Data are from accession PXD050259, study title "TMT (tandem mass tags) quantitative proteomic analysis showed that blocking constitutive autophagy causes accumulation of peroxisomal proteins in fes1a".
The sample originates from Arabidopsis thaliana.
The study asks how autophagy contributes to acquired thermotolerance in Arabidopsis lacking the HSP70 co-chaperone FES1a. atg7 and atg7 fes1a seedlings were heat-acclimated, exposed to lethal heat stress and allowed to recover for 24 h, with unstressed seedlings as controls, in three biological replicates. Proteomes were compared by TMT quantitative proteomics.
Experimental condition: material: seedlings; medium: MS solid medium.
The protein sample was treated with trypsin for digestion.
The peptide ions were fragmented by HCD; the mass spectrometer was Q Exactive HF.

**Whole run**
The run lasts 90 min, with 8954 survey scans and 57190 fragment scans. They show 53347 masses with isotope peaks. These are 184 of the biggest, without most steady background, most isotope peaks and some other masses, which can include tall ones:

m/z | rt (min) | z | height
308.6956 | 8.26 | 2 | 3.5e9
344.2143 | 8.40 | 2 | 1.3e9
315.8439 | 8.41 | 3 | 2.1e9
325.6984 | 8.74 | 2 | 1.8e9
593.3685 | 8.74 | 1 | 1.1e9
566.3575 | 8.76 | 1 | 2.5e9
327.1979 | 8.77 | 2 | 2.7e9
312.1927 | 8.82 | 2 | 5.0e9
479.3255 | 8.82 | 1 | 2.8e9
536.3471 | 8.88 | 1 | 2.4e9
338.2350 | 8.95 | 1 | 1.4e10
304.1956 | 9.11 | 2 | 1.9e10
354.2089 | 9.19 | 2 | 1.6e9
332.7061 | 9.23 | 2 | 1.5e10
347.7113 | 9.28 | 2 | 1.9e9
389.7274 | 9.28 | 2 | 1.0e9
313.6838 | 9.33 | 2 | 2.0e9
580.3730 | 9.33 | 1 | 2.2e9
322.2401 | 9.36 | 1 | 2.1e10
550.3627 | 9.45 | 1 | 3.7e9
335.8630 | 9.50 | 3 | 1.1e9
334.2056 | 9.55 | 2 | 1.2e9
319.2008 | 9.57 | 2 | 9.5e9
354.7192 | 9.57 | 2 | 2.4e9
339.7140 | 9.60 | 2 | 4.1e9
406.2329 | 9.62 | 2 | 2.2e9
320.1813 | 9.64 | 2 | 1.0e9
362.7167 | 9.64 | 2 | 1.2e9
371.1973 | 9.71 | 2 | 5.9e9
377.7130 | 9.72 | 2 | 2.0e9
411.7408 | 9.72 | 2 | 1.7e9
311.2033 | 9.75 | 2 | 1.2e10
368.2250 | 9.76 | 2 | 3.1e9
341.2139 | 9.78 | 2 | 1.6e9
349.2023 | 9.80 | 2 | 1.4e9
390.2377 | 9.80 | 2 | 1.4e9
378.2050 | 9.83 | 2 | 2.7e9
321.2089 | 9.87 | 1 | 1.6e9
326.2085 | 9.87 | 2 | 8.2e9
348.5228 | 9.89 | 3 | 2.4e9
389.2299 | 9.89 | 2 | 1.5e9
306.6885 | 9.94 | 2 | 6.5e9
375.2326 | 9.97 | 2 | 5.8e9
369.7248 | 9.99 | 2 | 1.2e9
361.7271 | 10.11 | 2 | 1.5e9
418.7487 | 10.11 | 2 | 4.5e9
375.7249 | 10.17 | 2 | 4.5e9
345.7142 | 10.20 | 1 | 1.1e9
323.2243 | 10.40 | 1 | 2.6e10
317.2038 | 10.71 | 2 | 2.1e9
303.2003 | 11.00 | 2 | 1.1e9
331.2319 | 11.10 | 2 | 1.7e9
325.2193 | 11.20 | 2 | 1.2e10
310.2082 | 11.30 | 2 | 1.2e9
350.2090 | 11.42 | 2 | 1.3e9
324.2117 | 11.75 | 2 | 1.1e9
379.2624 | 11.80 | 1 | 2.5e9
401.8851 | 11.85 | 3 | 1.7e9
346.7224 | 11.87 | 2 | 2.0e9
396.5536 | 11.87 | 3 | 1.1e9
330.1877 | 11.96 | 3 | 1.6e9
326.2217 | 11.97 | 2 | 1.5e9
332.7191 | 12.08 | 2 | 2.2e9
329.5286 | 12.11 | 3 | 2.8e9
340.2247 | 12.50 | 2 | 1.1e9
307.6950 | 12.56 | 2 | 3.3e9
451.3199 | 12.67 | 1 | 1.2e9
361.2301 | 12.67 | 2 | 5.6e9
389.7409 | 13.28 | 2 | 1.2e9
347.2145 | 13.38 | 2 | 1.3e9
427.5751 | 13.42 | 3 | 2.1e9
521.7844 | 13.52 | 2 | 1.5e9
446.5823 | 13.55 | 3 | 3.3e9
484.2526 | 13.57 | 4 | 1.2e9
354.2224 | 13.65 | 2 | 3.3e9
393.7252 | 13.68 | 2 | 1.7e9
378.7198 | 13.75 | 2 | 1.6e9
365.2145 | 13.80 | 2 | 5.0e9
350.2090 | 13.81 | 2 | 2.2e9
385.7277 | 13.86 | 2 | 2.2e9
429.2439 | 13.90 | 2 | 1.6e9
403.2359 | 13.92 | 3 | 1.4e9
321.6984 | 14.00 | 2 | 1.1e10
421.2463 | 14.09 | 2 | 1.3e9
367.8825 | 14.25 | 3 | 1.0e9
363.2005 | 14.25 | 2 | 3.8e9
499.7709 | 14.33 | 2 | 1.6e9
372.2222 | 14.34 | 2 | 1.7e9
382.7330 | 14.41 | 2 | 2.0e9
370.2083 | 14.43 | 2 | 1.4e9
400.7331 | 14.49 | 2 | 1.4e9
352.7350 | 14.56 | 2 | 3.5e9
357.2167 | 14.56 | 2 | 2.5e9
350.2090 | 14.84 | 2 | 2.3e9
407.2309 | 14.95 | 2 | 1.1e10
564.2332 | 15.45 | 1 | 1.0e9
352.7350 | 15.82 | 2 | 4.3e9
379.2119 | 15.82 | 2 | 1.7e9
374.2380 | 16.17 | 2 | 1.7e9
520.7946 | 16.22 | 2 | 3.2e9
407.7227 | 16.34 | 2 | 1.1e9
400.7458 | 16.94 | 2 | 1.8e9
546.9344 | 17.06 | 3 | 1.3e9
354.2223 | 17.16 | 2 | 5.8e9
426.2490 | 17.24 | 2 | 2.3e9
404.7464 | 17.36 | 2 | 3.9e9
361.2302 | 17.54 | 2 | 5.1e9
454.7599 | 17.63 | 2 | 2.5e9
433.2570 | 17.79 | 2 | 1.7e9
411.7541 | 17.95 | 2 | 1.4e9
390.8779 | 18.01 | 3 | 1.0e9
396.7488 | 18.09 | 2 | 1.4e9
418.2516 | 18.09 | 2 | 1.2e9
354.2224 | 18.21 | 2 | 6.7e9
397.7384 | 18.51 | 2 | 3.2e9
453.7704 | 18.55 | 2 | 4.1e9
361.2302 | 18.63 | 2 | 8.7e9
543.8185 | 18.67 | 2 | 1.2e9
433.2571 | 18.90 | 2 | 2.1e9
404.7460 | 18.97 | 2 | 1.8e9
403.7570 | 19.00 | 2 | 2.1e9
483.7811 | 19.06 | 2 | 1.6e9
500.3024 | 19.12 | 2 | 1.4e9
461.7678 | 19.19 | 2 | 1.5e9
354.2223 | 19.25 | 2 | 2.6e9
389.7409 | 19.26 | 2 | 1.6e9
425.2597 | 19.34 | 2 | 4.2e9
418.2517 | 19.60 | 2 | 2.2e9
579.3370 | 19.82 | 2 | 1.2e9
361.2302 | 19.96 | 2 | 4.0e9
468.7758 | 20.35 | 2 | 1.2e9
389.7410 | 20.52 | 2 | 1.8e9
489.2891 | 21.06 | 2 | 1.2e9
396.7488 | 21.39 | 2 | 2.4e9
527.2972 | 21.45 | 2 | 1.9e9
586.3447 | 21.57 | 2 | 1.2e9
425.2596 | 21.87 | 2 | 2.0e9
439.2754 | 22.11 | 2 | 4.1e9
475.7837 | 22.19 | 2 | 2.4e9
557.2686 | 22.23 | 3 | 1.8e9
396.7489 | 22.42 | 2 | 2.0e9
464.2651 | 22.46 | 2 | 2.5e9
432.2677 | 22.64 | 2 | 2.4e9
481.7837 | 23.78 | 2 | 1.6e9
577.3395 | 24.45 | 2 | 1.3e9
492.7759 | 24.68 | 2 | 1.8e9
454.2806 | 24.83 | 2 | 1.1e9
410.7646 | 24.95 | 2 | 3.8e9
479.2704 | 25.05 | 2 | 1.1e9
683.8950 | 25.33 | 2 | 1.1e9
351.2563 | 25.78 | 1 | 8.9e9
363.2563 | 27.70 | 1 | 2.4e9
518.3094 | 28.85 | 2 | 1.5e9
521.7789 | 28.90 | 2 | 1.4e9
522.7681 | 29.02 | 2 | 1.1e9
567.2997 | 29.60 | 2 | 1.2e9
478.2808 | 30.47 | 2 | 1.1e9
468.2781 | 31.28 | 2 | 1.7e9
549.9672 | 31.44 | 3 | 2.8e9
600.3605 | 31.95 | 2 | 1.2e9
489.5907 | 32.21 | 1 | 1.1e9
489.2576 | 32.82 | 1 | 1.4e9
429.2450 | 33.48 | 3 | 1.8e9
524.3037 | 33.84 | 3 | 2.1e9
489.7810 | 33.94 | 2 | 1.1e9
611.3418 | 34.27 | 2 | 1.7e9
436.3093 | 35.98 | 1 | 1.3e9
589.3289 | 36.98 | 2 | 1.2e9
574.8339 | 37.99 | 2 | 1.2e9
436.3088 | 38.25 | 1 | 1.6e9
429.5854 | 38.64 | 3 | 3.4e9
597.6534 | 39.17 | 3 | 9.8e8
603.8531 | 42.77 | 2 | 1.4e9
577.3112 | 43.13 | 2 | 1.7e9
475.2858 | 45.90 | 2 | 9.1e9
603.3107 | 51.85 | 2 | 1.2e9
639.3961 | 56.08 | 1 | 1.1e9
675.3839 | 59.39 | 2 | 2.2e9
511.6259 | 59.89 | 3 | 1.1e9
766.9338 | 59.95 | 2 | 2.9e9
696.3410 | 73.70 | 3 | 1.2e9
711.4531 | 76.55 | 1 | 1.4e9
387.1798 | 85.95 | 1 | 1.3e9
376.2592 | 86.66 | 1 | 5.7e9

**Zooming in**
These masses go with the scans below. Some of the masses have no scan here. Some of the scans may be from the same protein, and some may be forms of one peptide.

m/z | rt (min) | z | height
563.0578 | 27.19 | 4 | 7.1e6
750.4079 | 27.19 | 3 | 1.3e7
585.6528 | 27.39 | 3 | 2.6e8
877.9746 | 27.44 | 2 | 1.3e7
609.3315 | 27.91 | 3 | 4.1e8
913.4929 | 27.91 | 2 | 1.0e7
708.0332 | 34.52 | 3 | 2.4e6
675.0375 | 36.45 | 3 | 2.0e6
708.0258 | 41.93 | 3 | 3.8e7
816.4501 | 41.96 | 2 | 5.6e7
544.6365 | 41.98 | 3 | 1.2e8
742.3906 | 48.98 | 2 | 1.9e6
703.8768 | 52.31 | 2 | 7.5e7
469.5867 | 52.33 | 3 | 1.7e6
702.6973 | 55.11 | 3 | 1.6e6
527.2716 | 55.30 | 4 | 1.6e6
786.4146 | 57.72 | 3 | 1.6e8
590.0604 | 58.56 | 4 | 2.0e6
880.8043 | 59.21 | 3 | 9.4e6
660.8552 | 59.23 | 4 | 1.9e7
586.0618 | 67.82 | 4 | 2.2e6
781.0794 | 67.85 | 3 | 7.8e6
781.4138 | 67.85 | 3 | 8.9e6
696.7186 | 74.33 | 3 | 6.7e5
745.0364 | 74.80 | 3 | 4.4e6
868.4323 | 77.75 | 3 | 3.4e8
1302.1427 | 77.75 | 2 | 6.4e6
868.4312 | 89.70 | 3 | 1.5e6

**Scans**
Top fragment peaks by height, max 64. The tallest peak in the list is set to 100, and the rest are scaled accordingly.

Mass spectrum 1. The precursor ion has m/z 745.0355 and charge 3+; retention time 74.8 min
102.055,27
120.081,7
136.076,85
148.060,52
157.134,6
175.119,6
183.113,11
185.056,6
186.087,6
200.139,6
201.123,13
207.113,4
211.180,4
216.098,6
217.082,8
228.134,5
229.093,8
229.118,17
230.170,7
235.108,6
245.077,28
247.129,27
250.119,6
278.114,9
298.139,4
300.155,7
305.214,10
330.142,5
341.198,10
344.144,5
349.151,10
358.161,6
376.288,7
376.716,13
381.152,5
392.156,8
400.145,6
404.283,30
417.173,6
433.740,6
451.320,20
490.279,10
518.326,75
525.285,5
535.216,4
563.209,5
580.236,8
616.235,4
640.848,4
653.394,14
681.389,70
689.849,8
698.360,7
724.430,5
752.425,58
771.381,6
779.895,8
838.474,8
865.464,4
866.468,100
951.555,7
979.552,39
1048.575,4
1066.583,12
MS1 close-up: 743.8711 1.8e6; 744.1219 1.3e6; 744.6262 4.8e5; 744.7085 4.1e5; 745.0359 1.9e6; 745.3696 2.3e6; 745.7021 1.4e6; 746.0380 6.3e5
Ranking:
- (+304.21)-VNYANISTNNYALDEVE, high, 99%
Explained peaks: 102.06 imm. E | 136.08 imm. Y | 148.06 y(1) | 183.11 IS-H2O internal | 186.09 AN internal | 200.14 NI-CO internal | 201.12 IS internal | 207.11 YA-CO internal | 216.10 TN internal | 217.08 DE-CO internal | 228.13 NI internal | 229.09 NN internal | 229.12 y(2)-H2O | 235.11 YA internal | 245.08 DE internal | 247.13 y(2) | 250.12 NY-CO internal | 278.11 NY internal | 300.16 ALD internal | 305.21 cleaved tag | 330.14 TNN internal | 344.14 DEV internal | 349.15 NYA internal | 358.16 y(3)-H2O | 376.29 a(1) | 392.16 NNY internal | 404.28 b(1) | 417.17 STNN internal | 518.33 b(2) | 653.39 a(3) | 681.39 b(3) | 724.43 a(4) | 752.43 b(4) | 838.47 a(5) | 866.47 b(5) | 951.56 a(6) | 979.55 b(6) | 1048.58 b(7)-H2O | 1066.58 b(7)

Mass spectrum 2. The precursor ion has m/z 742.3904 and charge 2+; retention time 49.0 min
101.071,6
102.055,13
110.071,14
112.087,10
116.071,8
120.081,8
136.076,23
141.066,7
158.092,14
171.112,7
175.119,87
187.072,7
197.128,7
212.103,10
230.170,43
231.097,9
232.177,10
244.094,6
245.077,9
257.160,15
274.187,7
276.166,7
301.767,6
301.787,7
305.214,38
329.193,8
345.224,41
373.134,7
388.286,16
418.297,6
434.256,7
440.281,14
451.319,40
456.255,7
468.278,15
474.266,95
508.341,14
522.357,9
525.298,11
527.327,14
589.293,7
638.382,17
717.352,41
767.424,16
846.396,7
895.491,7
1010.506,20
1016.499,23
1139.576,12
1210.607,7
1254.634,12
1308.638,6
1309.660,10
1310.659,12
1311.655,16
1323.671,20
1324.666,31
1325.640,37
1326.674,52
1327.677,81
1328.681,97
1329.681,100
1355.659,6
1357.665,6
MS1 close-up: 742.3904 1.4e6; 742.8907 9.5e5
Ranking:
- (+304.21)-YGLEGADEAVR, high, 99%
Explained peaks: 102.06 imm. E | 112.09 imm. R-NH3 | 136.08 imm. Y | 158.09 y(1)-NH3 | 175.12 y(1) | 244.09 GAD internal | 257.16 y(2)-NH3 | 274.19 y(2) | 305.21 cleaved tag | 345.22 y(3) | 373.13 EGAD internal | 440.28 a(1) | 456.26 y(4)-H2O | 468.28 b(1) | 474.27 y(4) | 525.30 b(2) | 589.29 y(5) | 638.38 b(3) | 717.35 y(7) | 767.42 b(4) | 846.40 y(8) | 895.49 b(6) | 1010.51 b(7) | 1016.50 y(10) | 1309.66 b(10) | 1310.66 b(10) isotope | 1311.66 b(10) 2nd isotope

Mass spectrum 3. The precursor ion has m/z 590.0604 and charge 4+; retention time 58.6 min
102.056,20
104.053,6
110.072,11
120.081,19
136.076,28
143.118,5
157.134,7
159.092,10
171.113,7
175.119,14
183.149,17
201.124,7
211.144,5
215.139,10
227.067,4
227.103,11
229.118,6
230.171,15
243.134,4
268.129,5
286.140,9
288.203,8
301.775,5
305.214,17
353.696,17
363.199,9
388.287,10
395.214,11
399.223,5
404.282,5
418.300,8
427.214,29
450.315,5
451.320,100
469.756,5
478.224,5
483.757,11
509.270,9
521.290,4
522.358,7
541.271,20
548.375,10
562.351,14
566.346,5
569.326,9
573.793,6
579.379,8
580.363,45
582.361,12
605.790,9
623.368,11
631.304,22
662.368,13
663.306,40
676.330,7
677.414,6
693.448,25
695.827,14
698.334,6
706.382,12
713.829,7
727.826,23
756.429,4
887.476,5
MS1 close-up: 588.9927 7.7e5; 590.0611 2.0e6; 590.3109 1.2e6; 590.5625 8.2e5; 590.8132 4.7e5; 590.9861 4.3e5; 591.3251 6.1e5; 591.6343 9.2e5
Ranking:
- (+304.21)-TYHM(+15.99)IDEDEPILEK(+304.21), high, 99%
Explained peaks: 102.06 imm. E | 104.05 imm. M | 110.07 imm. H | 136.08 imm. Y | 183.15 PI-CO internal | 201.12 ID-CO internal | 211.14 PI internal | 215.14 LE-CO internal | 227.10 EP internal | 229.12 ID internal | 243.13 LE internal | 305.21 cleaved tag | 353.70 b(3)²⁺ | 427.21 b(4)²⁺ | 451.32 y(1) | 483.76 b(5)²⁺ | 541.27 b(6)²⁺ | 562.35 y(2)-H2O | 569.33 b(2) | 580.36 y(2) | 605.79 b(7)²⁺ | 663.31 b(8)²⁺ | 693.45 y(3) | 706.38 b(3) | 727.83 b(9)²⁺

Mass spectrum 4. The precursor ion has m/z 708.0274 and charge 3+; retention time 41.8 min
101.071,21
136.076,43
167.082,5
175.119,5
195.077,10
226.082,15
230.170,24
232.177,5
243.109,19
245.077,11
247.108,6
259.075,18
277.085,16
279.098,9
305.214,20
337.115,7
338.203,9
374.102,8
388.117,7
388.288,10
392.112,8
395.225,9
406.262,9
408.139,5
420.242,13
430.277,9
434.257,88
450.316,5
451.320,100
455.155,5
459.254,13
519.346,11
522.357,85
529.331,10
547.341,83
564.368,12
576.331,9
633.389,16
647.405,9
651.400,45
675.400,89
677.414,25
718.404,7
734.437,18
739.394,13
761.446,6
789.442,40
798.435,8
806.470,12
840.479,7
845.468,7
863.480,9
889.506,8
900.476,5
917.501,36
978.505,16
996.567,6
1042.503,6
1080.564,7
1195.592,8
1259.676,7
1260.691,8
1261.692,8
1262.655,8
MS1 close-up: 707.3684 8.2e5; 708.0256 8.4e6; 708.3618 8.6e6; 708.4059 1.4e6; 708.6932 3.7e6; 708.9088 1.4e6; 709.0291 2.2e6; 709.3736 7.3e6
Ranking:
- (+304.21)-EIQNQYDEM(+15.99)EAK(+304.21), high, 99%
Explained peaks: 101.07 imm. Q | 136.08 imm. Y | 243.11 QN internal | 245.08 DE internal | 259.08 EM(+15.99)-H2O internal | 277.09 EM(+15.99) internal | 279.10 YD internal | 305.21 cleaved tag | 374.10 DEM(+15.99)-H2O internal | 392.11 DEM(+15.99) internal | 406.26 a(1) | 408.14 YDE internal | 434.26 b(1) | 451.32 y(1) | 519.35 a(2) | 522.36 y(2) | 529.33 b(2)-H2O | 547.34 b(2) | 633.39 y(3)-H2O | 647.41 a(3) | 651.40 y(3) | 675.40 b(3) | 734.44 y(4)-CH4SO | 761.45 a(4) | 789.44 b(4) | 798.44 y(4) | 863.48 y(5)-CH4SO | 889.51 a(5) | 900.48 b(5)-NH3 | 917.50 b(5) | 978.51 y(6)-CH4SO | 1042.50 y(6) | 1080.56 b(6) | 1195.59 b(7)
Probably mixed in: (+304.21)-DGVYPEK(+304.21) [z=2] - 576.33 b(3) | 677.41 y(3) | 739.39 b(4) | 840.48 y(4) | 996.57 y(6)

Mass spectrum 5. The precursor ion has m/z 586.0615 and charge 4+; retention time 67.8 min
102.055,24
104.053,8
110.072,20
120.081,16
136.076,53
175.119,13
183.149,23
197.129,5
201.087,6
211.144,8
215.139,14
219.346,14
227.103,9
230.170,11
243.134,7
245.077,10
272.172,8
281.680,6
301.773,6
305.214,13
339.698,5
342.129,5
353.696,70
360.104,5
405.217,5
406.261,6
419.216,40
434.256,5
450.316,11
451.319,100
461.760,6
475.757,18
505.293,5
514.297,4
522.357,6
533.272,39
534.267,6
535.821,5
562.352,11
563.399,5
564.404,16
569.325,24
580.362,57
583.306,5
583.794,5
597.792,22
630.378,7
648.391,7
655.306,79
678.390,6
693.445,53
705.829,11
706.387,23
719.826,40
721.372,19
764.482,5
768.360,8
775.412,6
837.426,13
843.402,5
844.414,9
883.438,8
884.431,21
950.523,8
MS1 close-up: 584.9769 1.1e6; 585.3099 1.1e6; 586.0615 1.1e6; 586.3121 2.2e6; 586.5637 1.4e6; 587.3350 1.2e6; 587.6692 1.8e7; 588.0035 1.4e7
Relative to scan 3, this peptide measures about 16.00 Da lighter. Recurring here: scan 3's b(2), b(3), b(3)²⁺, y(1), y(2) and y(3). Shifted by that mass, divided by the ion's charge: that scan's b(4)²⁺ to 419.22, b(5)²⁺ to 475.76, b(6)²⁺ to 533.27, b(7)²⁺ to 597.79, b(8)²⁺ to 655.31.
Ranking:
- (+304.21)-TYHMIDEDEPILEK(+304.21), high, 99%
Explained peaks: 102.06 imm. E | 104.05 imm. M | 110.07 imm. H | 136.08 imm. Y | 183.15 PI-CO internal | 211.14 PI internal | 215.14 LE-CO internal | 227.10 EP internal | 243.13 LE internal | 245.08 DE internal | 281.68 y(2)-H2O²⁺ | 305.21 cleaved tag | 342.13 DEP internal | 353.70 b(3)²⁺ | 360.10 DED internal | 406.26 b(1) | 419.22 b(4)²⁺ | 451.32 y(1) | 475.76 b(5)²⁺ | 533.27 b(6)²⁺ | 562.35 y(2)-H2O | 569.33 b(2) | 580.36 y(2) | 597.79 b(7)²⁺ | 655.31 b(8)²⁺ | 678.39 a(3) | 693.45 y(3) | 706.39 b(3) | 719.83 b(9)²⁺ | 768.36 b(10)²⁺ | 837.43 b(4)

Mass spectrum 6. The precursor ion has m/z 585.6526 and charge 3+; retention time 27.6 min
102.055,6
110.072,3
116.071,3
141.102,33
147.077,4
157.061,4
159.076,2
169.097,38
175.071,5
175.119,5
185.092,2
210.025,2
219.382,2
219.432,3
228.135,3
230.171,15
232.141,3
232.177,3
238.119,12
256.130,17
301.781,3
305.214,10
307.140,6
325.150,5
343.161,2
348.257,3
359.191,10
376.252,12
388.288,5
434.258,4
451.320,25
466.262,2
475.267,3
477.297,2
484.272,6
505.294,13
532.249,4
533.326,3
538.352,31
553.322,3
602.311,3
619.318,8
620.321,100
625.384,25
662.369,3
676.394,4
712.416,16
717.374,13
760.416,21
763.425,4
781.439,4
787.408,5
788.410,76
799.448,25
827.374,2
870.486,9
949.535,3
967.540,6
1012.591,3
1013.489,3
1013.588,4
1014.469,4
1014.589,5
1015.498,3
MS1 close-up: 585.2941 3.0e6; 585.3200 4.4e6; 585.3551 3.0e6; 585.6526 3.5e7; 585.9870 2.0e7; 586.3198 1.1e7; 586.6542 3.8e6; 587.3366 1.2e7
Ranking:
- (+304.21)-AEDPAPASSSSK(+304.21), high, 99%
Explained peaks: 102.06 imm. E | 141.10 PA-CO internal | 147.08 SS-CO internal | 157.06 SS-H2O internal | 159.08 AS internal | 169.10 PA internal | 175.07 SS internal | 238.12 PAS-H2O internal | 256.13 PAS internal | 305.21 cleaved tag | 343.16 PASS internal | 348.26 a(1) | 376.25 b(1) | 451.32 y(1) | 475.27 y(7)-H2O²⁺ | 477.30 a(2) | 484.27 y(7)²⁺ | 505.29 b(2) | 538.35 y(2) | 602.31 b(3)-H2O | 620.32 b(3) | 625.38 y(3) | 712.42 y(4) | 717.37 b(4) | 760.42 a(5) | 781.44 y(5)-H2O | 788.41 b(5) | 799.45 y(5) | 870.49 y(6) | 949.54 y(7)-H2O | 967.54 y(7)

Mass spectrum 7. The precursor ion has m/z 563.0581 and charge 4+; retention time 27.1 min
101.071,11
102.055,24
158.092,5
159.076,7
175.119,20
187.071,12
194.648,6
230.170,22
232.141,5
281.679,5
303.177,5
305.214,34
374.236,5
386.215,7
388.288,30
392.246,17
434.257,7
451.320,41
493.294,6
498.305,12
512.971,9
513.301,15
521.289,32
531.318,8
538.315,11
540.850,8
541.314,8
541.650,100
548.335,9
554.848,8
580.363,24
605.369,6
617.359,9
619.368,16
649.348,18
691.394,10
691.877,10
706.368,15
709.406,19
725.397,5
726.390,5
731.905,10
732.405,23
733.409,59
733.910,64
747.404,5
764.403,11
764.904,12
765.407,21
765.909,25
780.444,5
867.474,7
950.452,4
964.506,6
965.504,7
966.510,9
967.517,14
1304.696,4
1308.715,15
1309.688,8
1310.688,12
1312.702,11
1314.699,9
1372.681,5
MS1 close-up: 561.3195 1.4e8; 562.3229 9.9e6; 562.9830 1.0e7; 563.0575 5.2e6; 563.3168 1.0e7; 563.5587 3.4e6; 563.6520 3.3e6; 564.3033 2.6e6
Ranking:
- (+304.21)-SEQGEDK(+304.21)SAEEK(+304.21), high, 99%
Explained peaks: 101.07 imm. Q | 102.06 imm. E | 281.68 y(2)-H2O²⁺ | 305.21 cleaved tag | 392.25 b(1) | 451.32 y(1) | 493.29 a(2) | 521.29 b(2) | 580.36 y(2) | 649.35 b(3) | 691.39 y(3)-H2O | 691.88 b(7)²⁺ | 706.37 b(4) | 709.41 y(3) | 726.39 b(8)-H2O²⁺ | 780.44 y(4) | 867.47 y(5)

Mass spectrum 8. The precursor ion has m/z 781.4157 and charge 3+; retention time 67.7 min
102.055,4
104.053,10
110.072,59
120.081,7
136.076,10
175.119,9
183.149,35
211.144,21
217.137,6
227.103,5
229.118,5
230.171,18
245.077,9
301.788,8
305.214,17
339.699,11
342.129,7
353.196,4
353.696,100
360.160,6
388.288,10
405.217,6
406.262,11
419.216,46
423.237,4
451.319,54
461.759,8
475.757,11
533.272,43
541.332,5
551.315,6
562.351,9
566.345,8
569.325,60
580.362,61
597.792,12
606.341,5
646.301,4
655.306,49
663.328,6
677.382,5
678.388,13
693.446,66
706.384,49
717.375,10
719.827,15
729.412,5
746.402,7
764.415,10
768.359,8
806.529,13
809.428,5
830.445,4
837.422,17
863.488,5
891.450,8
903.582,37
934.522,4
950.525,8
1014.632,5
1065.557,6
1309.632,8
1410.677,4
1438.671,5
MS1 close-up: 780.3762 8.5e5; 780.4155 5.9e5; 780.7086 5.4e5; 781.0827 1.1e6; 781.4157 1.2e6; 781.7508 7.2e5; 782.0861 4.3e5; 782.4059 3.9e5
Ranking:
- (+304.21)-TYHMIDEDEPILEK(+304.21) at M+1, high, 99%
Explained peaks: 102.06 imm. E | 104.05 imm. M | 110.07 imm. H | 136.08 imm. Y | 183.15 PI-CO internal | 211.14 PI internal | 227.10 EP internal | 229.12 ID internal | 245.08 DE internal | 305.21 cleaved tag | 342.13 DEP internal | 353.70 b(3)²⁺ | 360.16 MID internal | 406.26 b(1) | 419.22 b(4)²⁺ | 451.32 y(1) | 475.76 b(5)²⁺ | 533.27 b(6)²⁺ | 541.33 a(2) | 551.32 b(2)-H2O | 562.35 y(2)-H2O | 569.33 b(2) | 580.36 y(2) | 597.79 b(7)²⁺ | 646.30 b(8)-H2O²⁺ | 655.31 b(8)²⁺ | 678.39 a(3) | 693.45 y(3) | 706.38 b(3) | 719.83 b(9)²⁺ | 768.36 b(10)²⁺ | 806.53 y(4) | 809.43 y(11)-H2O²⁺ | 837.42 b(4) | 903.58 y(5)

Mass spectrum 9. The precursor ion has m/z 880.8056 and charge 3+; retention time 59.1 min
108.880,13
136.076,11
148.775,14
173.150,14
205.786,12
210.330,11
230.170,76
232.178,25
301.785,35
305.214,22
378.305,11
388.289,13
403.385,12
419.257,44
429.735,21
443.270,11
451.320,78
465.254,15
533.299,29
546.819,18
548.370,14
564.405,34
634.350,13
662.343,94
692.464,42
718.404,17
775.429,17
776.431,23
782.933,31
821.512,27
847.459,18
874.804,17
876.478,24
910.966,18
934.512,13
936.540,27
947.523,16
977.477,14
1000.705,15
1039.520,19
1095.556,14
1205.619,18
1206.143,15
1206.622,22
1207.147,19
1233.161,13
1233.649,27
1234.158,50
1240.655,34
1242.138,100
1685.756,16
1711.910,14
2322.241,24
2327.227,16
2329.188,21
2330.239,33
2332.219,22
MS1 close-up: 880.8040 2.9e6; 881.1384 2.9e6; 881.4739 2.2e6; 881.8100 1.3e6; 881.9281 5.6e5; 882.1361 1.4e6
Ranking:
- (+304.21)-NNEITAEEITERDEGALK(+304.21), high, 99%
Explained peaks: 305.21 cleaved tag | 419.26 b(1) | 451.32 y(1) | 533.30 b(2) | 546.82 y(7)²⁺ | 564.41 y(2) | 634.35 a(3) | 662.34 b(3) | 692.46 y(4) | 718.40 y(10)²⁺ | 775.43 b(4) | 782.93 y(11)²⁺ | 821.51 y(5) | 847.46 y(12)²⁺ | 874.80 precursor-H2O³⁺ | 876.48 b(5) | 936.54 y(6) | 947.52 b(6) | 1095.56 b(17)²⁺ | 1205.62 b(8) | 1206.62 b(8) isotope

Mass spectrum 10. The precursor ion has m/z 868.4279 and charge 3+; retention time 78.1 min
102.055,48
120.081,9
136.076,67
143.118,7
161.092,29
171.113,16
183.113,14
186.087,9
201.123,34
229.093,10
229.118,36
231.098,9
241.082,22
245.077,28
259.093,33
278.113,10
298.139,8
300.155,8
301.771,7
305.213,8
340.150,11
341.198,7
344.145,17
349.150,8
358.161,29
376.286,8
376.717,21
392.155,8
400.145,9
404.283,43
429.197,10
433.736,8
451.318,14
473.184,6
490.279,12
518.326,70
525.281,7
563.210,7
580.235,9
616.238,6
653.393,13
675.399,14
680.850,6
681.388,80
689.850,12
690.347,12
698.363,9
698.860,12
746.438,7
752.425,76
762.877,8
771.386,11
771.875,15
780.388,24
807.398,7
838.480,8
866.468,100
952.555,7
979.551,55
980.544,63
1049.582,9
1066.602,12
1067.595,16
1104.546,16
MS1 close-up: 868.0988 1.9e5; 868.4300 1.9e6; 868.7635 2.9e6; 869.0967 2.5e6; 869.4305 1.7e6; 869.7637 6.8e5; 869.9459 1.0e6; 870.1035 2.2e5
Compared with scan 1, this peptide measures about 370.18 Da heavier. The peaks in common include scan 1's b(1), b(2), b(3), b(4), b(5) and b(6).
Ranking:
- (+304.21)-VNYANISTNNYALDEVEEVAA, fairly high, 90%
Explained peaks: 102.06 imm. E | 136.08 imm. Y | 143.12 VA-CO internal | 161.09 y(2) | 171.11 VA internal | 183.11 IS-H2O internal | 186.09 AN internal | 201.12 IS internal | 229.09 NN internal | 229.12 LD internal | 231.10 EE-CO internal | 241.08 EE-H2O internal | 245.08 DE internal | 259.09 EE internal | 278.11 NY internal | 300.16 ALD internal | 305.21 cleaved tag | 340.15 LDE-H2O internal | 344.15 DEV internal | 349.15 NYA internal | 358.16 LDE internal | 376.29 a(1) | 392.16 NNY internal | 404.28 b(1) | 429.20 ALDE internal | 473.18 DEVE internal | 518.33 b(2) | 653.39 a(3) | 681.39 b(3) | 752.43 b(4) | 866.47 b(5) | 979.55 b(6)

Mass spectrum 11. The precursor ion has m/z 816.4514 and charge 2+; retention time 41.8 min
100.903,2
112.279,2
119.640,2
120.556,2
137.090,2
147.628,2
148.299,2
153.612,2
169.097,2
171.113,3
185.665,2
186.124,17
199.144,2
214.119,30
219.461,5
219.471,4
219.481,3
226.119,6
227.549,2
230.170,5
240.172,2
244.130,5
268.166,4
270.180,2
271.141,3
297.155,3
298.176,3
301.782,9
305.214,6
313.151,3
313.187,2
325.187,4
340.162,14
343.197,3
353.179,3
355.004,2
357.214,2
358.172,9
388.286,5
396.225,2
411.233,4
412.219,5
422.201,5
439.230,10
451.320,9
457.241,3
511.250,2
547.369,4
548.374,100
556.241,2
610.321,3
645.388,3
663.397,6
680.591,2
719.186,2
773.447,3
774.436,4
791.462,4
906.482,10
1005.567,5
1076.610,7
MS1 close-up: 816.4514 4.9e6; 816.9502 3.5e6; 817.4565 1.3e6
Ranking:
- NVGSVVAVDQDPK(+304.21), high, 99%
Explained peaks: 171.11 VA internal | 186.12 a(2) | 199.14 VV internal | 214.12 b(2) | 226.12 VGS-H2O internal | 244.13 VGS internal | 270.18 VVA internal | 271.14 b(3) | 305.21 cleaved tag | 340.16 b(4)-H2O | 343.20 VGSV internal | 357.21 SVVA internal | 358.17 b(4) | 439.23 b(5)-H2O | 451.32 y(1) | 457.24 b(5) | 548.37 y(2) | 610.32 b(7)-NH3 | 645.39 y(3)-H2O | 663.40 y(3) | 773.45 y(4)-H2O | 774.44 y(4)-NH3 | 791.46 y(4) | 906.48 y(5)

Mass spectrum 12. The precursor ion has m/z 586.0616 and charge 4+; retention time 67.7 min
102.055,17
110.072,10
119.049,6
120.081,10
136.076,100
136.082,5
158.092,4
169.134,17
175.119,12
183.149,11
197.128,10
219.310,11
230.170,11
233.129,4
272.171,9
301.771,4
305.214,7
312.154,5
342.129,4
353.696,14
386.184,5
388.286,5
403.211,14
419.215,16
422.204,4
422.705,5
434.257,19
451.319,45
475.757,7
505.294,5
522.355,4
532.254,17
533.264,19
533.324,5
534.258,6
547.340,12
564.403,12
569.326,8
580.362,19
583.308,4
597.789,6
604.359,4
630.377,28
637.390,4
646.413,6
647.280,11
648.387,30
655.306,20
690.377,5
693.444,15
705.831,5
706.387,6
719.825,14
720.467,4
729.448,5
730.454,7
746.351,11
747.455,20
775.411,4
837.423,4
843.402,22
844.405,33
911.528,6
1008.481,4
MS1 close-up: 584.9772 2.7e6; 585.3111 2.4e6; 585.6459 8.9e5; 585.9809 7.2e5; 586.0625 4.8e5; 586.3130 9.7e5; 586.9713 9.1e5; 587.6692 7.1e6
The same precursor as scan 5 and at about the same time. The peaks in common include that scan's b(5)²⁺, b(6)²⁺, b(7)²⁺, b(8)²⁺, b(9)²⁺, y(1), y(2) and y(3).
Ranking:
- (+304.21)-TYHMIDEDEPILEK(+304.21), high, 99%
Explained peaks: 102.06 imm. E | 110.07 imm. H | 136.08 imm. Y | 305.21 cleaved tag | 342.13 DEP internal | 353.70 b(3)²⁺ | 419.22 b(4)²⁺ | 451.32 y(1) | 475.76 b(5)²⁺ | 533.26 b(6)²⁺ | 569.33 b(2) | 580.36 y(2) | 597.79 b(7)²⁺ | 655.31 b(8)²⁺ | 693.44 y(3) | 706.39 b(3) | 719.83 b(9)²⁺ | 837.42 b(4)
Probably mixed in: (+304.21)-ELTVYPVDEPMR [z=3] - 175.12 y(1) | 403.21 y(3) | 532.25 y(4) | 547.34 b(2) | 647.28 y(5) | 648.39 b(3) | 746.35 y(6) | 747.46 b(4) | 843.40 y(7)

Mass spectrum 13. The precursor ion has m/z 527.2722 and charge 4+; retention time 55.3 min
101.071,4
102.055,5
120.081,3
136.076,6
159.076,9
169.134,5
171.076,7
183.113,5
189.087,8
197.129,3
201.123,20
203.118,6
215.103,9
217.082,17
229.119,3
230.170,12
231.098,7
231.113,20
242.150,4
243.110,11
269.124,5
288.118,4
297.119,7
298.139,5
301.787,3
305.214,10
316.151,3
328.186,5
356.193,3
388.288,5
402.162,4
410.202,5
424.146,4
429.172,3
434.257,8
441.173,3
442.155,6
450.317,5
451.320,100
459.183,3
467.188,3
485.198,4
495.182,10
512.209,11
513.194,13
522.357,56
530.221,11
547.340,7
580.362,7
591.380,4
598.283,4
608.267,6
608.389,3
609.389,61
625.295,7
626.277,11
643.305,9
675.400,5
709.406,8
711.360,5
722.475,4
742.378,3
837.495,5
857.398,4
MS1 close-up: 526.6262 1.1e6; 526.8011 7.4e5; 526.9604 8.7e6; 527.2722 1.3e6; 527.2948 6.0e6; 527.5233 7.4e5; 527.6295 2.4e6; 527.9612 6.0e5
Compared with scan 4, this peptide measures about 16.00 Da lighter. Recurring here: that scan's b(1), b(2), b(3), y(1) and y(2).
Ranking:
- (+304.21)-EIQNQYDEMEAK(+304.21), fairly high, 90%
Explained peaks: 101.07 imm. Q | 102.06 imm. E | 136.08 imm. Y | 305.21 cleaved tag | 356.19 IQN internal | 434.26 b(1) | 451.32 y(1) | 522.36 y(2) | 547.34 b(2) | 675.40 b(3)

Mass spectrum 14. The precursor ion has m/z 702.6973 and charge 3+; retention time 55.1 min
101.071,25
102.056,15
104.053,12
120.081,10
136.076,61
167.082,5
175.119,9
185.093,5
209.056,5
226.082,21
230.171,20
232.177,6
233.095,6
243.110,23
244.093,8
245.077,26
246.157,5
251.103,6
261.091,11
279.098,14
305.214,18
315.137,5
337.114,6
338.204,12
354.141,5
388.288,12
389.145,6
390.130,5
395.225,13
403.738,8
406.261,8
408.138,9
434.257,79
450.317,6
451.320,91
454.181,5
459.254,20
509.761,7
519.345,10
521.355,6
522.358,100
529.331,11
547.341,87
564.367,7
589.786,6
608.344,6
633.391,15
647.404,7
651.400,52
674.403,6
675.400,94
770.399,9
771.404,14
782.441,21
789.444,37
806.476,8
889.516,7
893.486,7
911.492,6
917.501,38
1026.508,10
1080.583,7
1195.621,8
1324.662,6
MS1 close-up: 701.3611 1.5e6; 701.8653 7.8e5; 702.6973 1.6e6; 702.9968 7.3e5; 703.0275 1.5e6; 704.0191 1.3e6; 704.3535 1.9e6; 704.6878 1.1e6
Same neutral mass as scan 13, at another charge and at about the same time. The peaks in common include scan 13's b(1), b(2), b(3), y(1) and y(2).
Ranking:
- (+304.21)-EIQNQYDEMEAK(+304.21), high, 99%
Explained peaks: 101.07 imm. Q | 102.06 imm. E | 104.05 imm. M | 136.08 imm. Y | 233.10 EM-CO internal | 243.11 QN internal | 245.08 DE internal | 251.10 YD-CO internal | 261.09 EM internal | 279.10 YD internal | 305.21 cleaved tag | 390.13 YDE-H2O internal | 406.26 a(1) | 408.14 YDE internal | 434.26 b(1) | 451.32 y(1) | 519.35 a(2) | 522.36 y(2) | 529.33 b(2)-H2O | 547.34 b(2) | 633.39 y(3)-H2O | 647.40 a(3) | 651.40 y(3) | 675.40 b(3) | 782.44 y(4) | 789.44 b(4) | 911.49 y(5) | 917.50 b(5) | 1026.51 y(6)

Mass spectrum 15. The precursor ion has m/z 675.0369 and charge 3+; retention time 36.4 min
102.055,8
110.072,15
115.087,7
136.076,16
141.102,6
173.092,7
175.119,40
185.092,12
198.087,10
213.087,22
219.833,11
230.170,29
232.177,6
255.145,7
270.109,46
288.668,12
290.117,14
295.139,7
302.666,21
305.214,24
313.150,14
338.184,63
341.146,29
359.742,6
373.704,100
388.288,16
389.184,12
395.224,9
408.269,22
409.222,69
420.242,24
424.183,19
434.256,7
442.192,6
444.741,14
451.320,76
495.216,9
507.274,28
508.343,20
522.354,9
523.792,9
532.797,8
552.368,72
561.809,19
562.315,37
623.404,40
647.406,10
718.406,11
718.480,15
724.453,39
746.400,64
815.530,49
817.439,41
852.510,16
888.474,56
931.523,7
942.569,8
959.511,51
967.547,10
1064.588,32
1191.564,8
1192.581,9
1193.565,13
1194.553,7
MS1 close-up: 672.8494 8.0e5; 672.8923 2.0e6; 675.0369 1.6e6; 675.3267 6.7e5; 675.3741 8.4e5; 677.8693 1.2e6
Ranking:
- (+304.21)-DSPAAAAAPDGATATK(+304.21), high, 99%
Explained peaks: 270.11 PDG internal | 305.21 cleaved tag | 341.15 APDG internal | 420.24 b(1) | 442.19 PDGAT internal | 451.32 y(1) | 507.27 b(2) | 523.79 y(8)-H2O²⁺ | 532.80 y(8)²⁺ | 552.37 y(2) | 623.40 y(3) | 718.41 a(5) | 724.45 y(4) | 746.40 b(5) | 817.44 b(6) | 852.51 y(6) | 888.47 b(7) | 931.52 a(8) | 959.51 b(8) | 1064.59 y(8)

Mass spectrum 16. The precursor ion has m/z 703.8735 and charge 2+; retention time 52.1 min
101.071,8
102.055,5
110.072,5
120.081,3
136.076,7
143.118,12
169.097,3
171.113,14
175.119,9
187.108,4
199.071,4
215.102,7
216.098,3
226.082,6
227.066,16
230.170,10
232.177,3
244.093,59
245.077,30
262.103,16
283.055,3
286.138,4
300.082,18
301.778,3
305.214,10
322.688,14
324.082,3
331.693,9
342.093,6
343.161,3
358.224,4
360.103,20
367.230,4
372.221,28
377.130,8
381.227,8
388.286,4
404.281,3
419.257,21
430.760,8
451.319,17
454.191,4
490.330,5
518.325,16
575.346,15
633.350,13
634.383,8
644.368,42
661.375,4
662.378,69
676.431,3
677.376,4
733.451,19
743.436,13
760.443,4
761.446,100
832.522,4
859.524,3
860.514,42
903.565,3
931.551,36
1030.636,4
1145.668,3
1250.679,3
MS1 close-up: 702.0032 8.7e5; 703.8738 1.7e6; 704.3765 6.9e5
Ranking:
- (+304.21)-NVGSVVAVDQD, high, 99%
Explained peaks: 101.07 imm. Q | 143.12 VA-CO internal | 169.10 SV-H2O internal | 171.11 VA internal | 187.11 SV internal | 215.10 VD internal | 244.09 y(2)-H2O | 245.08 y(2)-NH3 | 262.10 y(2) | 286.14 AVD internal | 305.21 cleaved tag | 343.16 VDQ internal | 360.10 y(3)-NH3 | 377.13 y(3) | 419.26 b(1) | 490.33 a(2) | 518.33 b(2) | 575.35 b(3) | 634.38 a(4) | 644.37 b(4)-H2O | 662.38 b(4) | 733.45 a(5) | 743.44 b(5)-H2O | 761.45 b(5) | 832.52 a(6) | 860.51 b(6) | 931.55 b(7)

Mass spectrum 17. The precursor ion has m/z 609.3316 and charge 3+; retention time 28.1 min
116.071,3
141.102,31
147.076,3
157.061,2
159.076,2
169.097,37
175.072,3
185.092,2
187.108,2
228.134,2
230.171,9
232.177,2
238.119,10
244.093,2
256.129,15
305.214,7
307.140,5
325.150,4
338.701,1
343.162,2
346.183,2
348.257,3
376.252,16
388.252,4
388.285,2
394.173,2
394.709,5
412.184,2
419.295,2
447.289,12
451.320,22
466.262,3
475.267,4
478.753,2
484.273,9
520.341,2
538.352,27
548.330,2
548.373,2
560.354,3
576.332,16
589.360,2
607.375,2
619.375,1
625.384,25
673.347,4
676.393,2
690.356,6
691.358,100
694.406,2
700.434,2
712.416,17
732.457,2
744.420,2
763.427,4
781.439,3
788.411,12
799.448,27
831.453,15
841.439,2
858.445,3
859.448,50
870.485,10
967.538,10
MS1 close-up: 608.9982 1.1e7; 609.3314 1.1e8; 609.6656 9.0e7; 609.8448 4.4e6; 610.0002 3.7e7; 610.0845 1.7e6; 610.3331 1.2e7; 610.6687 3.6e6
Compared with scan 6, this peptide measures about 71.04 Da heavier. Shared peaks include scan 6's y(1), y(2), y(3), y(4), y(5), y(6), y(7) and y(7)²⁺. Moved by the same mass: that scan's b(2) to 576.33 (b(3) here), b(3) to 691.36 (b(4) here), b(4) to 788.41 (b(5) here), b(5) to 859.45 (b(6) here).
Ranking:
- (+304.21)-AAEDPAPASSSSK(+304.21), high, 99%
Explained peaks: 141.10 PA-CO internal | 147.08 SS-CO internal | 157.06 SS-H2O internal | 159.08 AS internal | 169.10 PA internal | 175.07 SS internal | 238.12 PAS-H2O internal | 256.13 PAS internal | 305.21 cleaved tag | 343.16 PASS internal | 348.26 a(1) | 376.25 b(1) | 419.30 a(2) | 447.29 b(2) | 451.32 y(1) | 475.27 y(7)-H2O²⁺ | 484.27 y(7)²⁺ | 520.34 y(2)-H2O | 538.35 y(2) | 576.33 b(3) | 607.38 y(3)-H2O | 625.38 y(3) | 673.35 b(4)-H2O | 690.36 y(11)²⁺ | 691.36 b(4) | 694.41 y(4)-H2O | 712.42 y(4) | 781.44 y(5)-H2O | 788.41 b(5) | 799.45 y(5) | 831.45 a(6) | 841.44 b(6)-H2O | 859.45 b(6) | 870.49 y(6) | 967.54 y(7)

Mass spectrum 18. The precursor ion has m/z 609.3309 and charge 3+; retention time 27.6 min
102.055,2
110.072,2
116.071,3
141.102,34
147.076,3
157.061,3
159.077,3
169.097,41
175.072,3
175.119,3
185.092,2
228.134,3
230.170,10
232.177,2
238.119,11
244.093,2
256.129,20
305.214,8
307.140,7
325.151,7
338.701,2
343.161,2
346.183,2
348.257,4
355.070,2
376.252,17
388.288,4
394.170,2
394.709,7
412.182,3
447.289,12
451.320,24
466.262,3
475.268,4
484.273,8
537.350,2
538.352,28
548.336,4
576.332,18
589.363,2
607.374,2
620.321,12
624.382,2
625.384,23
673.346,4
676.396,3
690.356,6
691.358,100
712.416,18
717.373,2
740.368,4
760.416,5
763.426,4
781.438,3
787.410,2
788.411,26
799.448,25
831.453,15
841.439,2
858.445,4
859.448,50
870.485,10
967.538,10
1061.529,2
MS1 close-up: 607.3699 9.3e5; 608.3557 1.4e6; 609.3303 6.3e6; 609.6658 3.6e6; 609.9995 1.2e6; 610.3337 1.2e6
Same precursor as scan 17. Recurring here: scan 17's y(2), y(3), y(4), y(5), y(6), y(7), y(7)²⁺ and y(11)²⁺.
Ranking:
- (+304.21)-AAEDPAPASSSSK(+304.21), high, 99%
Explained peaks: 102.06 imm. E | 141.10 PA-CO internal | 147.08 SS-CO internal | 157.06 SS-H2O internal | 159.08 AS internal | 169.10 PA internal | 175.07 SS internal | 238.12 PAS-H2O internal | 256.13 PAS internal | 305.21 cleaved tag | 343.16 PASS internal | 348.26 a(1) | 376.25 b(1) | 447.29 b(2) | 451.32 y(1) | 475.27 y(7)-H2O²⁺ | 484.27 y(7)²⁺ | 538.35 y(2) | 548.34 a(3) | 576.33 b(3) | 607.37 y(3)-H2O | 625.38 y(3) | 673.35 b(4)-H2O | 690.36 y(11)²⁺ | 691.36 b(4) | 712.42 y(4) | 760.42 a(5) | 781.44 y(5)-H2O | 788.41 b(5) | 799.45 y(5) | 831.45 a(6) | 841.44 b(6)-H2O | 859.45 b(6) | 870.49 y(6) | 967.54 y(7)

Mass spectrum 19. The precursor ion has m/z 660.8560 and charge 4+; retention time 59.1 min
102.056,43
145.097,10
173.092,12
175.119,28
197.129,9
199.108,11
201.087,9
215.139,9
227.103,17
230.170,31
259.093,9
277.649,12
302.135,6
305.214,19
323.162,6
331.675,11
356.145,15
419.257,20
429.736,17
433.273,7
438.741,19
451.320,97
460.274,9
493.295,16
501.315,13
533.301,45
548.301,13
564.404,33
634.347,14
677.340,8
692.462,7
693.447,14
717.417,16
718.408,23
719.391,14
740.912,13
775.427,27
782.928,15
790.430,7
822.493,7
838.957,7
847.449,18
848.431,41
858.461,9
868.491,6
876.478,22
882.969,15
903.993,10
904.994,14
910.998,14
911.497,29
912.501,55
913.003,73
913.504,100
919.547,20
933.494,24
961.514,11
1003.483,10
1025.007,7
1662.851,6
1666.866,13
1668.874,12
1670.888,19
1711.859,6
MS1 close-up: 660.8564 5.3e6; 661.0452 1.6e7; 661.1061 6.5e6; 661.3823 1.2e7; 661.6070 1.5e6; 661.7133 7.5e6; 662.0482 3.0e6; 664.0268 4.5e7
The same neutral mass as scan 9, at another charge and at about the same time. Recurring here: scan 9's b(4), b(5), y(1), y(2), y(4), y(10)²⁺, y(11)²⁺ and y(12)²⁺.
Ranking:
- (+304.21)-NNEITAEEITERDEGALK(+304.21), high, 99%
Explained peaks: 102.06 imm. E | 302.14 TAE internal | 305.21 cleaved tag | 419.26 b(1) | 451.32 y(1) | 533.30 b(2) | 564.40 y(2) | 634.35 a(3) | 692.46 y(4) | 718.41 y(10)²⁺ | 775.43 b(4) | 782.93 y(11)²⁺ | 847.45 y(12)²⁺ | 858.46 b(5)-H2O | 876.48 b(5) | 882.97 y(13)²⁺ | 933.49 y(14)²⁺ | 1003.48 b(15)²⁺

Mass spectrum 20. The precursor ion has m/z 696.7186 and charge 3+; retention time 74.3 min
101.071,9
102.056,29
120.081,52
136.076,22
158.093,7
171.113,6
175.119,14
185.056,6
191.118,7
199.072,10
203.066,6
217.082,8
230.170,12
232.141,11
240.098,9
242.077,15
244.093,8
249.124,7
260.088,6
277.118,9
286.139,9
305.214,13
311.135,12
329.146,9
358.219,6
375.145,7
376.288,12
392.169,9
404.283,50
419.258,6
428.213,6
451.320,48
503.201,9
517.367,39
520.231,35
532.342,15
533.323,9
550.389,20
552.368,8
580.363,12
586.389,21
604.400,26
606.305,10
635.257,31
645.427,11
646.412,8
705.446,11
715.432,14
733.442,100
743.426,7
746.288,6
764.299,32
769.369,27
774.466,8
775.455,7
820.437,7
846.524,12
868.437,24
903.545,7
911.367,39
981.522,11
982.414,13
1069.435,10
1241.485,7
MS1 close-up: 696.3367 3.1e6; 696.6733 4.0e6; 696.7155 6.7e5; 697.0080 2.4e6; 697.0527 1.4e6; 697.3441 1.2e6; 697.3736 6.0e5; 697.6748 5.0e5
Ranking:
- (+304.21)-DDAYVLVDDEVVK(+304.21), medium, 80%
Explained peaks: 102.06 imm. E | 136.08 imm. Y | 305.21 cleaved tag | 451.32 y(1) | 550.39 y(2) | 606.31 b(3) | 769.37 b(4) | 868.44 b(5) | 981.52 b(6)
Probably mixed in: (+304.21)-VISELGDSAFEDQC(+57.02)GR [z=3] - 175.12 y(1) | 232.14 y(2) | 392.17 y(3) | 517.37 b(2) | 520.23 y(4) | 604.40 b(3) | 635.26 y(5) | 733.44 b(4) | 764.30 y(6) | 846.52 b(5) | 903.55 b(6) | 911.37 y(7) | 1069.44 y(9) | 1241.49 y(11)

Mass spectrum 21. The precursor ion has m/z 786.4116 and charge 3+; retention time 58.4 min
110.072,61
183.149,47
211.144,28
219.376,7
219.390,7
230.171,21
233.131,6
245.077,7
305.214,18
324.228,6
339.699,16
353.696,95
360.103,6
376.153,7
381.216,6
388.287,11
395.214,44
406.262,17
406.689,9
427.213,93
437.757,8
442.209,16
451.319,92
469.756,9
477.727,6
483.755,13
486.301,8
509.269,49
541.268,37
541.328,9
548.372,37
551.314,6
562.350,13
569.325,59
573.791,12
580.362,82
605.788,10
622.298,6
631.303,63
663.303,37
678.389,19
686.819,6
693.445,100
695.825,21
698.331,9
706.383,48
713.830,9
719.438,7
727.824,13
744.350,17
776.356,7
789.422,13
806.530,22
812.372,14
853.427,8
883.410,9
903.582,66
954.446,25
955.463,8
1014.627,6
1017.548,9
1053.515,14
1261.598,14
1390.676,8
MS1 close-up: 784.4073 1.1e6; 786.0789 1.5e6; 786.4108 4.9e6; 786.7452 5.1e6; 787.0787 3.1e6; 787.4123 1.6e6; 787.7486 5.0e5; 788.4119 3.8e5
The same neutral mass as scan 3, at another charge and at about the same time. Shared peaks include that scan's b(5)²⁺, b(6)²⁺, b(7)²⁺, b(8)²⁺, b(9)²⁺, y(1), y(2) and y(3).
Ranking:
- (+304.21)-TYHM(+15.99)IDEDEPILEK(+304.21), high, 99%
Explained peaks: 110.07 imm. H | 183.15 PI-CO internal | 211.14 PI internal | 245.08 DE internal | 305.21 cleaved tag | 324.23 PIL internal | 353.70 b(3)²⁺ | 360.10 DED internal | 376.15 M(+15.99)ID internal | 406.26 b(1) | 427.21 b(4)²⁺ | 451.32 y(1) | 483.76 b(5)²⁺ | 541.27 b(6)²⁺ | 541.33 a(2) | 551.31 b(2)-H2O | 562.35 y(2)-H2O | 569.33 b(2) | 580.36 y(2) | 605.79 b(7)²⁺ | 663.30 b(8)²⁺ | 678.39 a(3) | 693.45 y(3) | 706.38 b(3) | 727.82 b(9)²⁺ | 776.36 b(10)²⁺ | 789.42 b(4)-CH4SO | 806.53 y(4) | 903.58 y(5) | 1261.60 b(8)-CH4SO
Probably mixed in: (+304.21)-YDDNAAVVIDQEGNPK(+304.21) [z=3] - 548.37 y(2) | 698.33 b(3) | 719.44 y(4) | 812.37 b(4) | 883.41 b(5) | 954.45 b(6) | 1053.52 b(7)

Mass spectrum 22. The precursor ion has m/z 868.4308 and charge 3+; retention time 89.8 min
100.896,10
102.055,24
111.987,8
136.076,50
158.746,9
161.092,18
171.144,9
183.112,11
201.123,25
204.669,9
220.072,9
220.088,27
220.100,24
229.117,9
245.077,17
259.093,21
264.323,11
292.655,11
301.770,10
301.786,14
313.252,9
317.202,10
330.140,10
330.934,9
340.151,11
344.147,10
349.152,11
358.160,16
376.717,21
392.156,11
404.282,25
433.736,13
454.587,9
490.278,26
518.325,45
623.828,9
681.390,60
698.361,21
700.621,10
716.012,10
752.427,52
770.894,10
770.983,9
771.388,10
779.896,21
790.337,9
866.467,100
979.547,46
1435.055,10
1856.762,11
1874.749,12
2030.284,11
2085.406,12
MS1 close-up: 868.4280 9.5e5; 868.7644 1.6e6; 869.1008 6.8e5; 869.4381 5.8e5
Same precursor as scan 10, but 12 min later. The peaks in common include that scan's b(1), b(2), b(3), b(4), b(5), b(6) and y(2).
Ranking:
- (+304.21)-VNYANISTNNYALDEVEEVAA, fairly high, 90%
Explained peaks: 102.06 imm. E | 136.08 imm. Y | 161.09 y(2) | 183.11 IS-H2O internal | 201.12 IS internal | 229.12 LD internal | 245.08 DE internal | 259.09 EE internal | 330.14 TNN internal | 340.15 LDE-H2O internal | 344.15 DEV internal | 349.15 NYA internal | 358.16 LDE internal | 392.16 NNY internal | 404.28 b(1) | 518.33 b(2) | 681.39 b(3) | 752.43 b(4) | 866.47 b(5) | 979.55 b(6)

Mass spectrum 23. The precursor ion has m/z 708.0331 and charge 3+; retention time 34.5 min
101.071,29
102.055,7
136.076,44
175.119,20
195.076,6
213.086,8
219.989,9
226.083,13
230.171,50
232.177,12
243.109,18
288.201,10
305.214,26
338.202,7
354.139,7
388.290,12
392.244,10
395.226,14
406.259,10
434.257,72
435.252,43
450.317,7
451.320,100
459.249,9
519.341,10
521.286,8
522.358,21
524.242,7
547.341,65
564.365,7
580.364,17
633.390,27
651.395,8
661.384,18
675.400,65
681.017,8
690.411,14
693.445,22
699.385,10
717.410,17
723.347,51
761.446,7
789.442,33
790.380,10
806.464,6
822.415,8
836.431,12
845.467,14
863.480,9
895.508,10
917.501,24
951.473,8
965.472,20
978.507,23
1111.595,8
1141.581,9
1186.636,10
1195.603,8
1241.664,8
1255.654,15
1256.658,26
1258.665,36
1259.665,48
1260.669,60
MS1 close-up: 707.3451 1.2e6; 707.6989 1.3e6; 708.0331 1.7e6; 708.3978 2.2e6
The same precursor as scan 4, but 7 min earlier. Recurring here: scan 4's b(1), b(2), b(3), b(4), b(5), y(1), y(2) and y(3).
Ranking:
- (+304.21)-EIQNQYDEM(+15.99)EAK(+304.21), fairly high, 90%
Explained peaks: 101.07 imm. Q | 102.06 imm. E | 136.08 imm. Y | 305.21 cleaved tag | 406.26 a(1) | 434.26 b(1) | 451.32 y(1) | 519.34 a(2) | 522.36 y(2) | 547.34 b(2) | 633.39 y(3)-H2O | 651.40 y(3) | 675.40 b(3) | 761.45 a(4) | 789.44 b(4) | 863.48 y(5)-CH4SO | 917.50 b(5) | 978.51 y(6)-CH4SO
Probably mixed in: (+304.21)-SESDIEK(+304.21) [z=2] - 521.29 b(2) | 580.36 y(2) | 693.45 y(3) | 723.35 b(4) | 836.43 b(5) | 895.51 y(5) | 965.47 b(6)

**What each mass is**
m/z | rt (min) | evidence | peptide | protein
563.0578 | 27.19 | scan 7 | (+304.21)-SEQGEDK(+304.21)SAEEK(+304.21) | NAP1;2
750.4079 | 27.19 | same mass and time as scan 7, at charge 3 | (+304.21)-SEQGEDK(+304.21)SAEEK(+304.21) | NAP1;2
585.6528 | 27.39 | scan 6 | (+304.21)-AEDPAPASSSSK(+304.21) | PSAE1
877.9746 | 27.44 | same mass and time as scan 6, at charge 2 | (+304.21)-AEDPAPASSSSK(+304.21) | PSAE1
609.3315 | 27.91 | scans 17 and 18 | (+304.21)-AAEDPAPASSSSK(+304.21) | PSAE1
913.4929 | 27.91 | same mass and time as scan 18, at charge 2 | (+304.21)-AAEDPAPASSSSK(+304.21) | PSAE1
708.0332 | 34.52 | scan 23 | (+304.21)-EIQNQYDEM(+15.99)EAK(+304.21) | NAP1;2
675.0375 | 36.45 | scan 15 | (+304.21)-DSPAAAAAPDGATATK(+304.21) | PSAE1
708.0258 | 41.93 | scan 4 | (+304.21)-EIQNQYDEM(+15.99)EAK(+304.21) | NAP1;2
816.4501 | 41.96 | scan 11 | NVGSVVAVDQDPK(+304.21) | PSAE1 (or a close relative)
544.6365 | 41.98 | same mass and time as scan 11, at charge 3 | NVGSVVAVDQDPK(+304.21) | PSAE1 (or a close relative)
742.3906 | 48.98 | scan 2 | (+304.21)-YGLEGADEAVR | TRZ4
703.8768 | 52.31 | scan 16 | (+304.21)-NVGSVVAVDQD | PSAE1 (or a close relative)
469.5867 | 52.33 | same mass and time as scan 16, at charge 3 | (+304.21)-NVGSVVAVDQD | PSAE1 (or a close relative)
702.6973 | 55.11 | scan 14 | (+304.21)-EIQNQYDEMEAK(+304.21) | NAP1;2
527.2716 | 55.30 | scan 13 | (+304.21)-EIQNQYDEMEAK(+304.21) | NAP1;2
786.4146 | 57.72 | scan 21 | (+304.21)-TYHM(+15.99)IDEDEPILEK(+304.21) | NAP1;2
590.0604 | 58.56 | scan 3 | (+304.21)-TYHM(+15.99)IDEDEPILEK(+304.21) | NAP1;2
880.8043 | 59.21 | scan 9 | (+304.21)-NNEITAEEITERDEGALK(+304.21) | NAP1;2
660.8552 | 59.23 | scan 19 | (+304.21)-NNEITAEEITERDEGALK(+304.21) | NAP1;2
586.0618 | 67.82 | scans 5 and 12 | (+304.21)-TYHMIDEDEPILEK(+304.21) | NAP1;2
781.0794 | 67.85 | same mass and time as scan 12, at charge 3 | (+304.21)-TYHMIDEDEPILEK(+304.21) | NAP1;2
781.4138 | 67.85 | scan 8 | (+304.21)-TYHMIDEDEPILEK(+304.21) at M+1 | NAP1;2
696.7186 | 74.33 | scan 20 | (+304.21)-DDAYVLVDDEVVK(+304.21) (uncertain) | TRZ4, if the peptide is right
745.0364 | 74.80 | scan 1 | (+304.21)-VNYANISTNNYALDEVE | PSAE1 (or a close relative)
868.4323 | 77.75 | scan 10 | (+304.21)-VNYANISTNNYALDEVEEVAA | PSAE1
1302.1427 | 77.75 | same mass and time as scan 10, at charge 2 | (+304.21)-VNYANISTNNYALDEVEEVAA | PSAE1
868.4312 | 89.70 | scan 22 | (+304.21)-VNYANISTNNYALDEVEEVAA | PSAE1

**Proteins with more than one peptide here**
- Scans 1, 6, 10, 11, 15, 16, 17, 18 and 22: 7 peptides of Photosystem I reaction center subunit IV A, chloroplastic (PSAE1, Q9S831). These scans cover residues 45-73, 99-111 and 123-143 of its 143 residues. 3 of the peptides could also come from a close relative.
- Scans 3, 4, 5, 7, 8, 9, 12, 13, 14, 19, 21 and 23: 4 peptides of Nucleosome assembly protein 1;2 (NAP1;2, Q9ZUP3). These scans cover residues 60-71, 113-124, 136-153 and 189-202 of its 379 residues.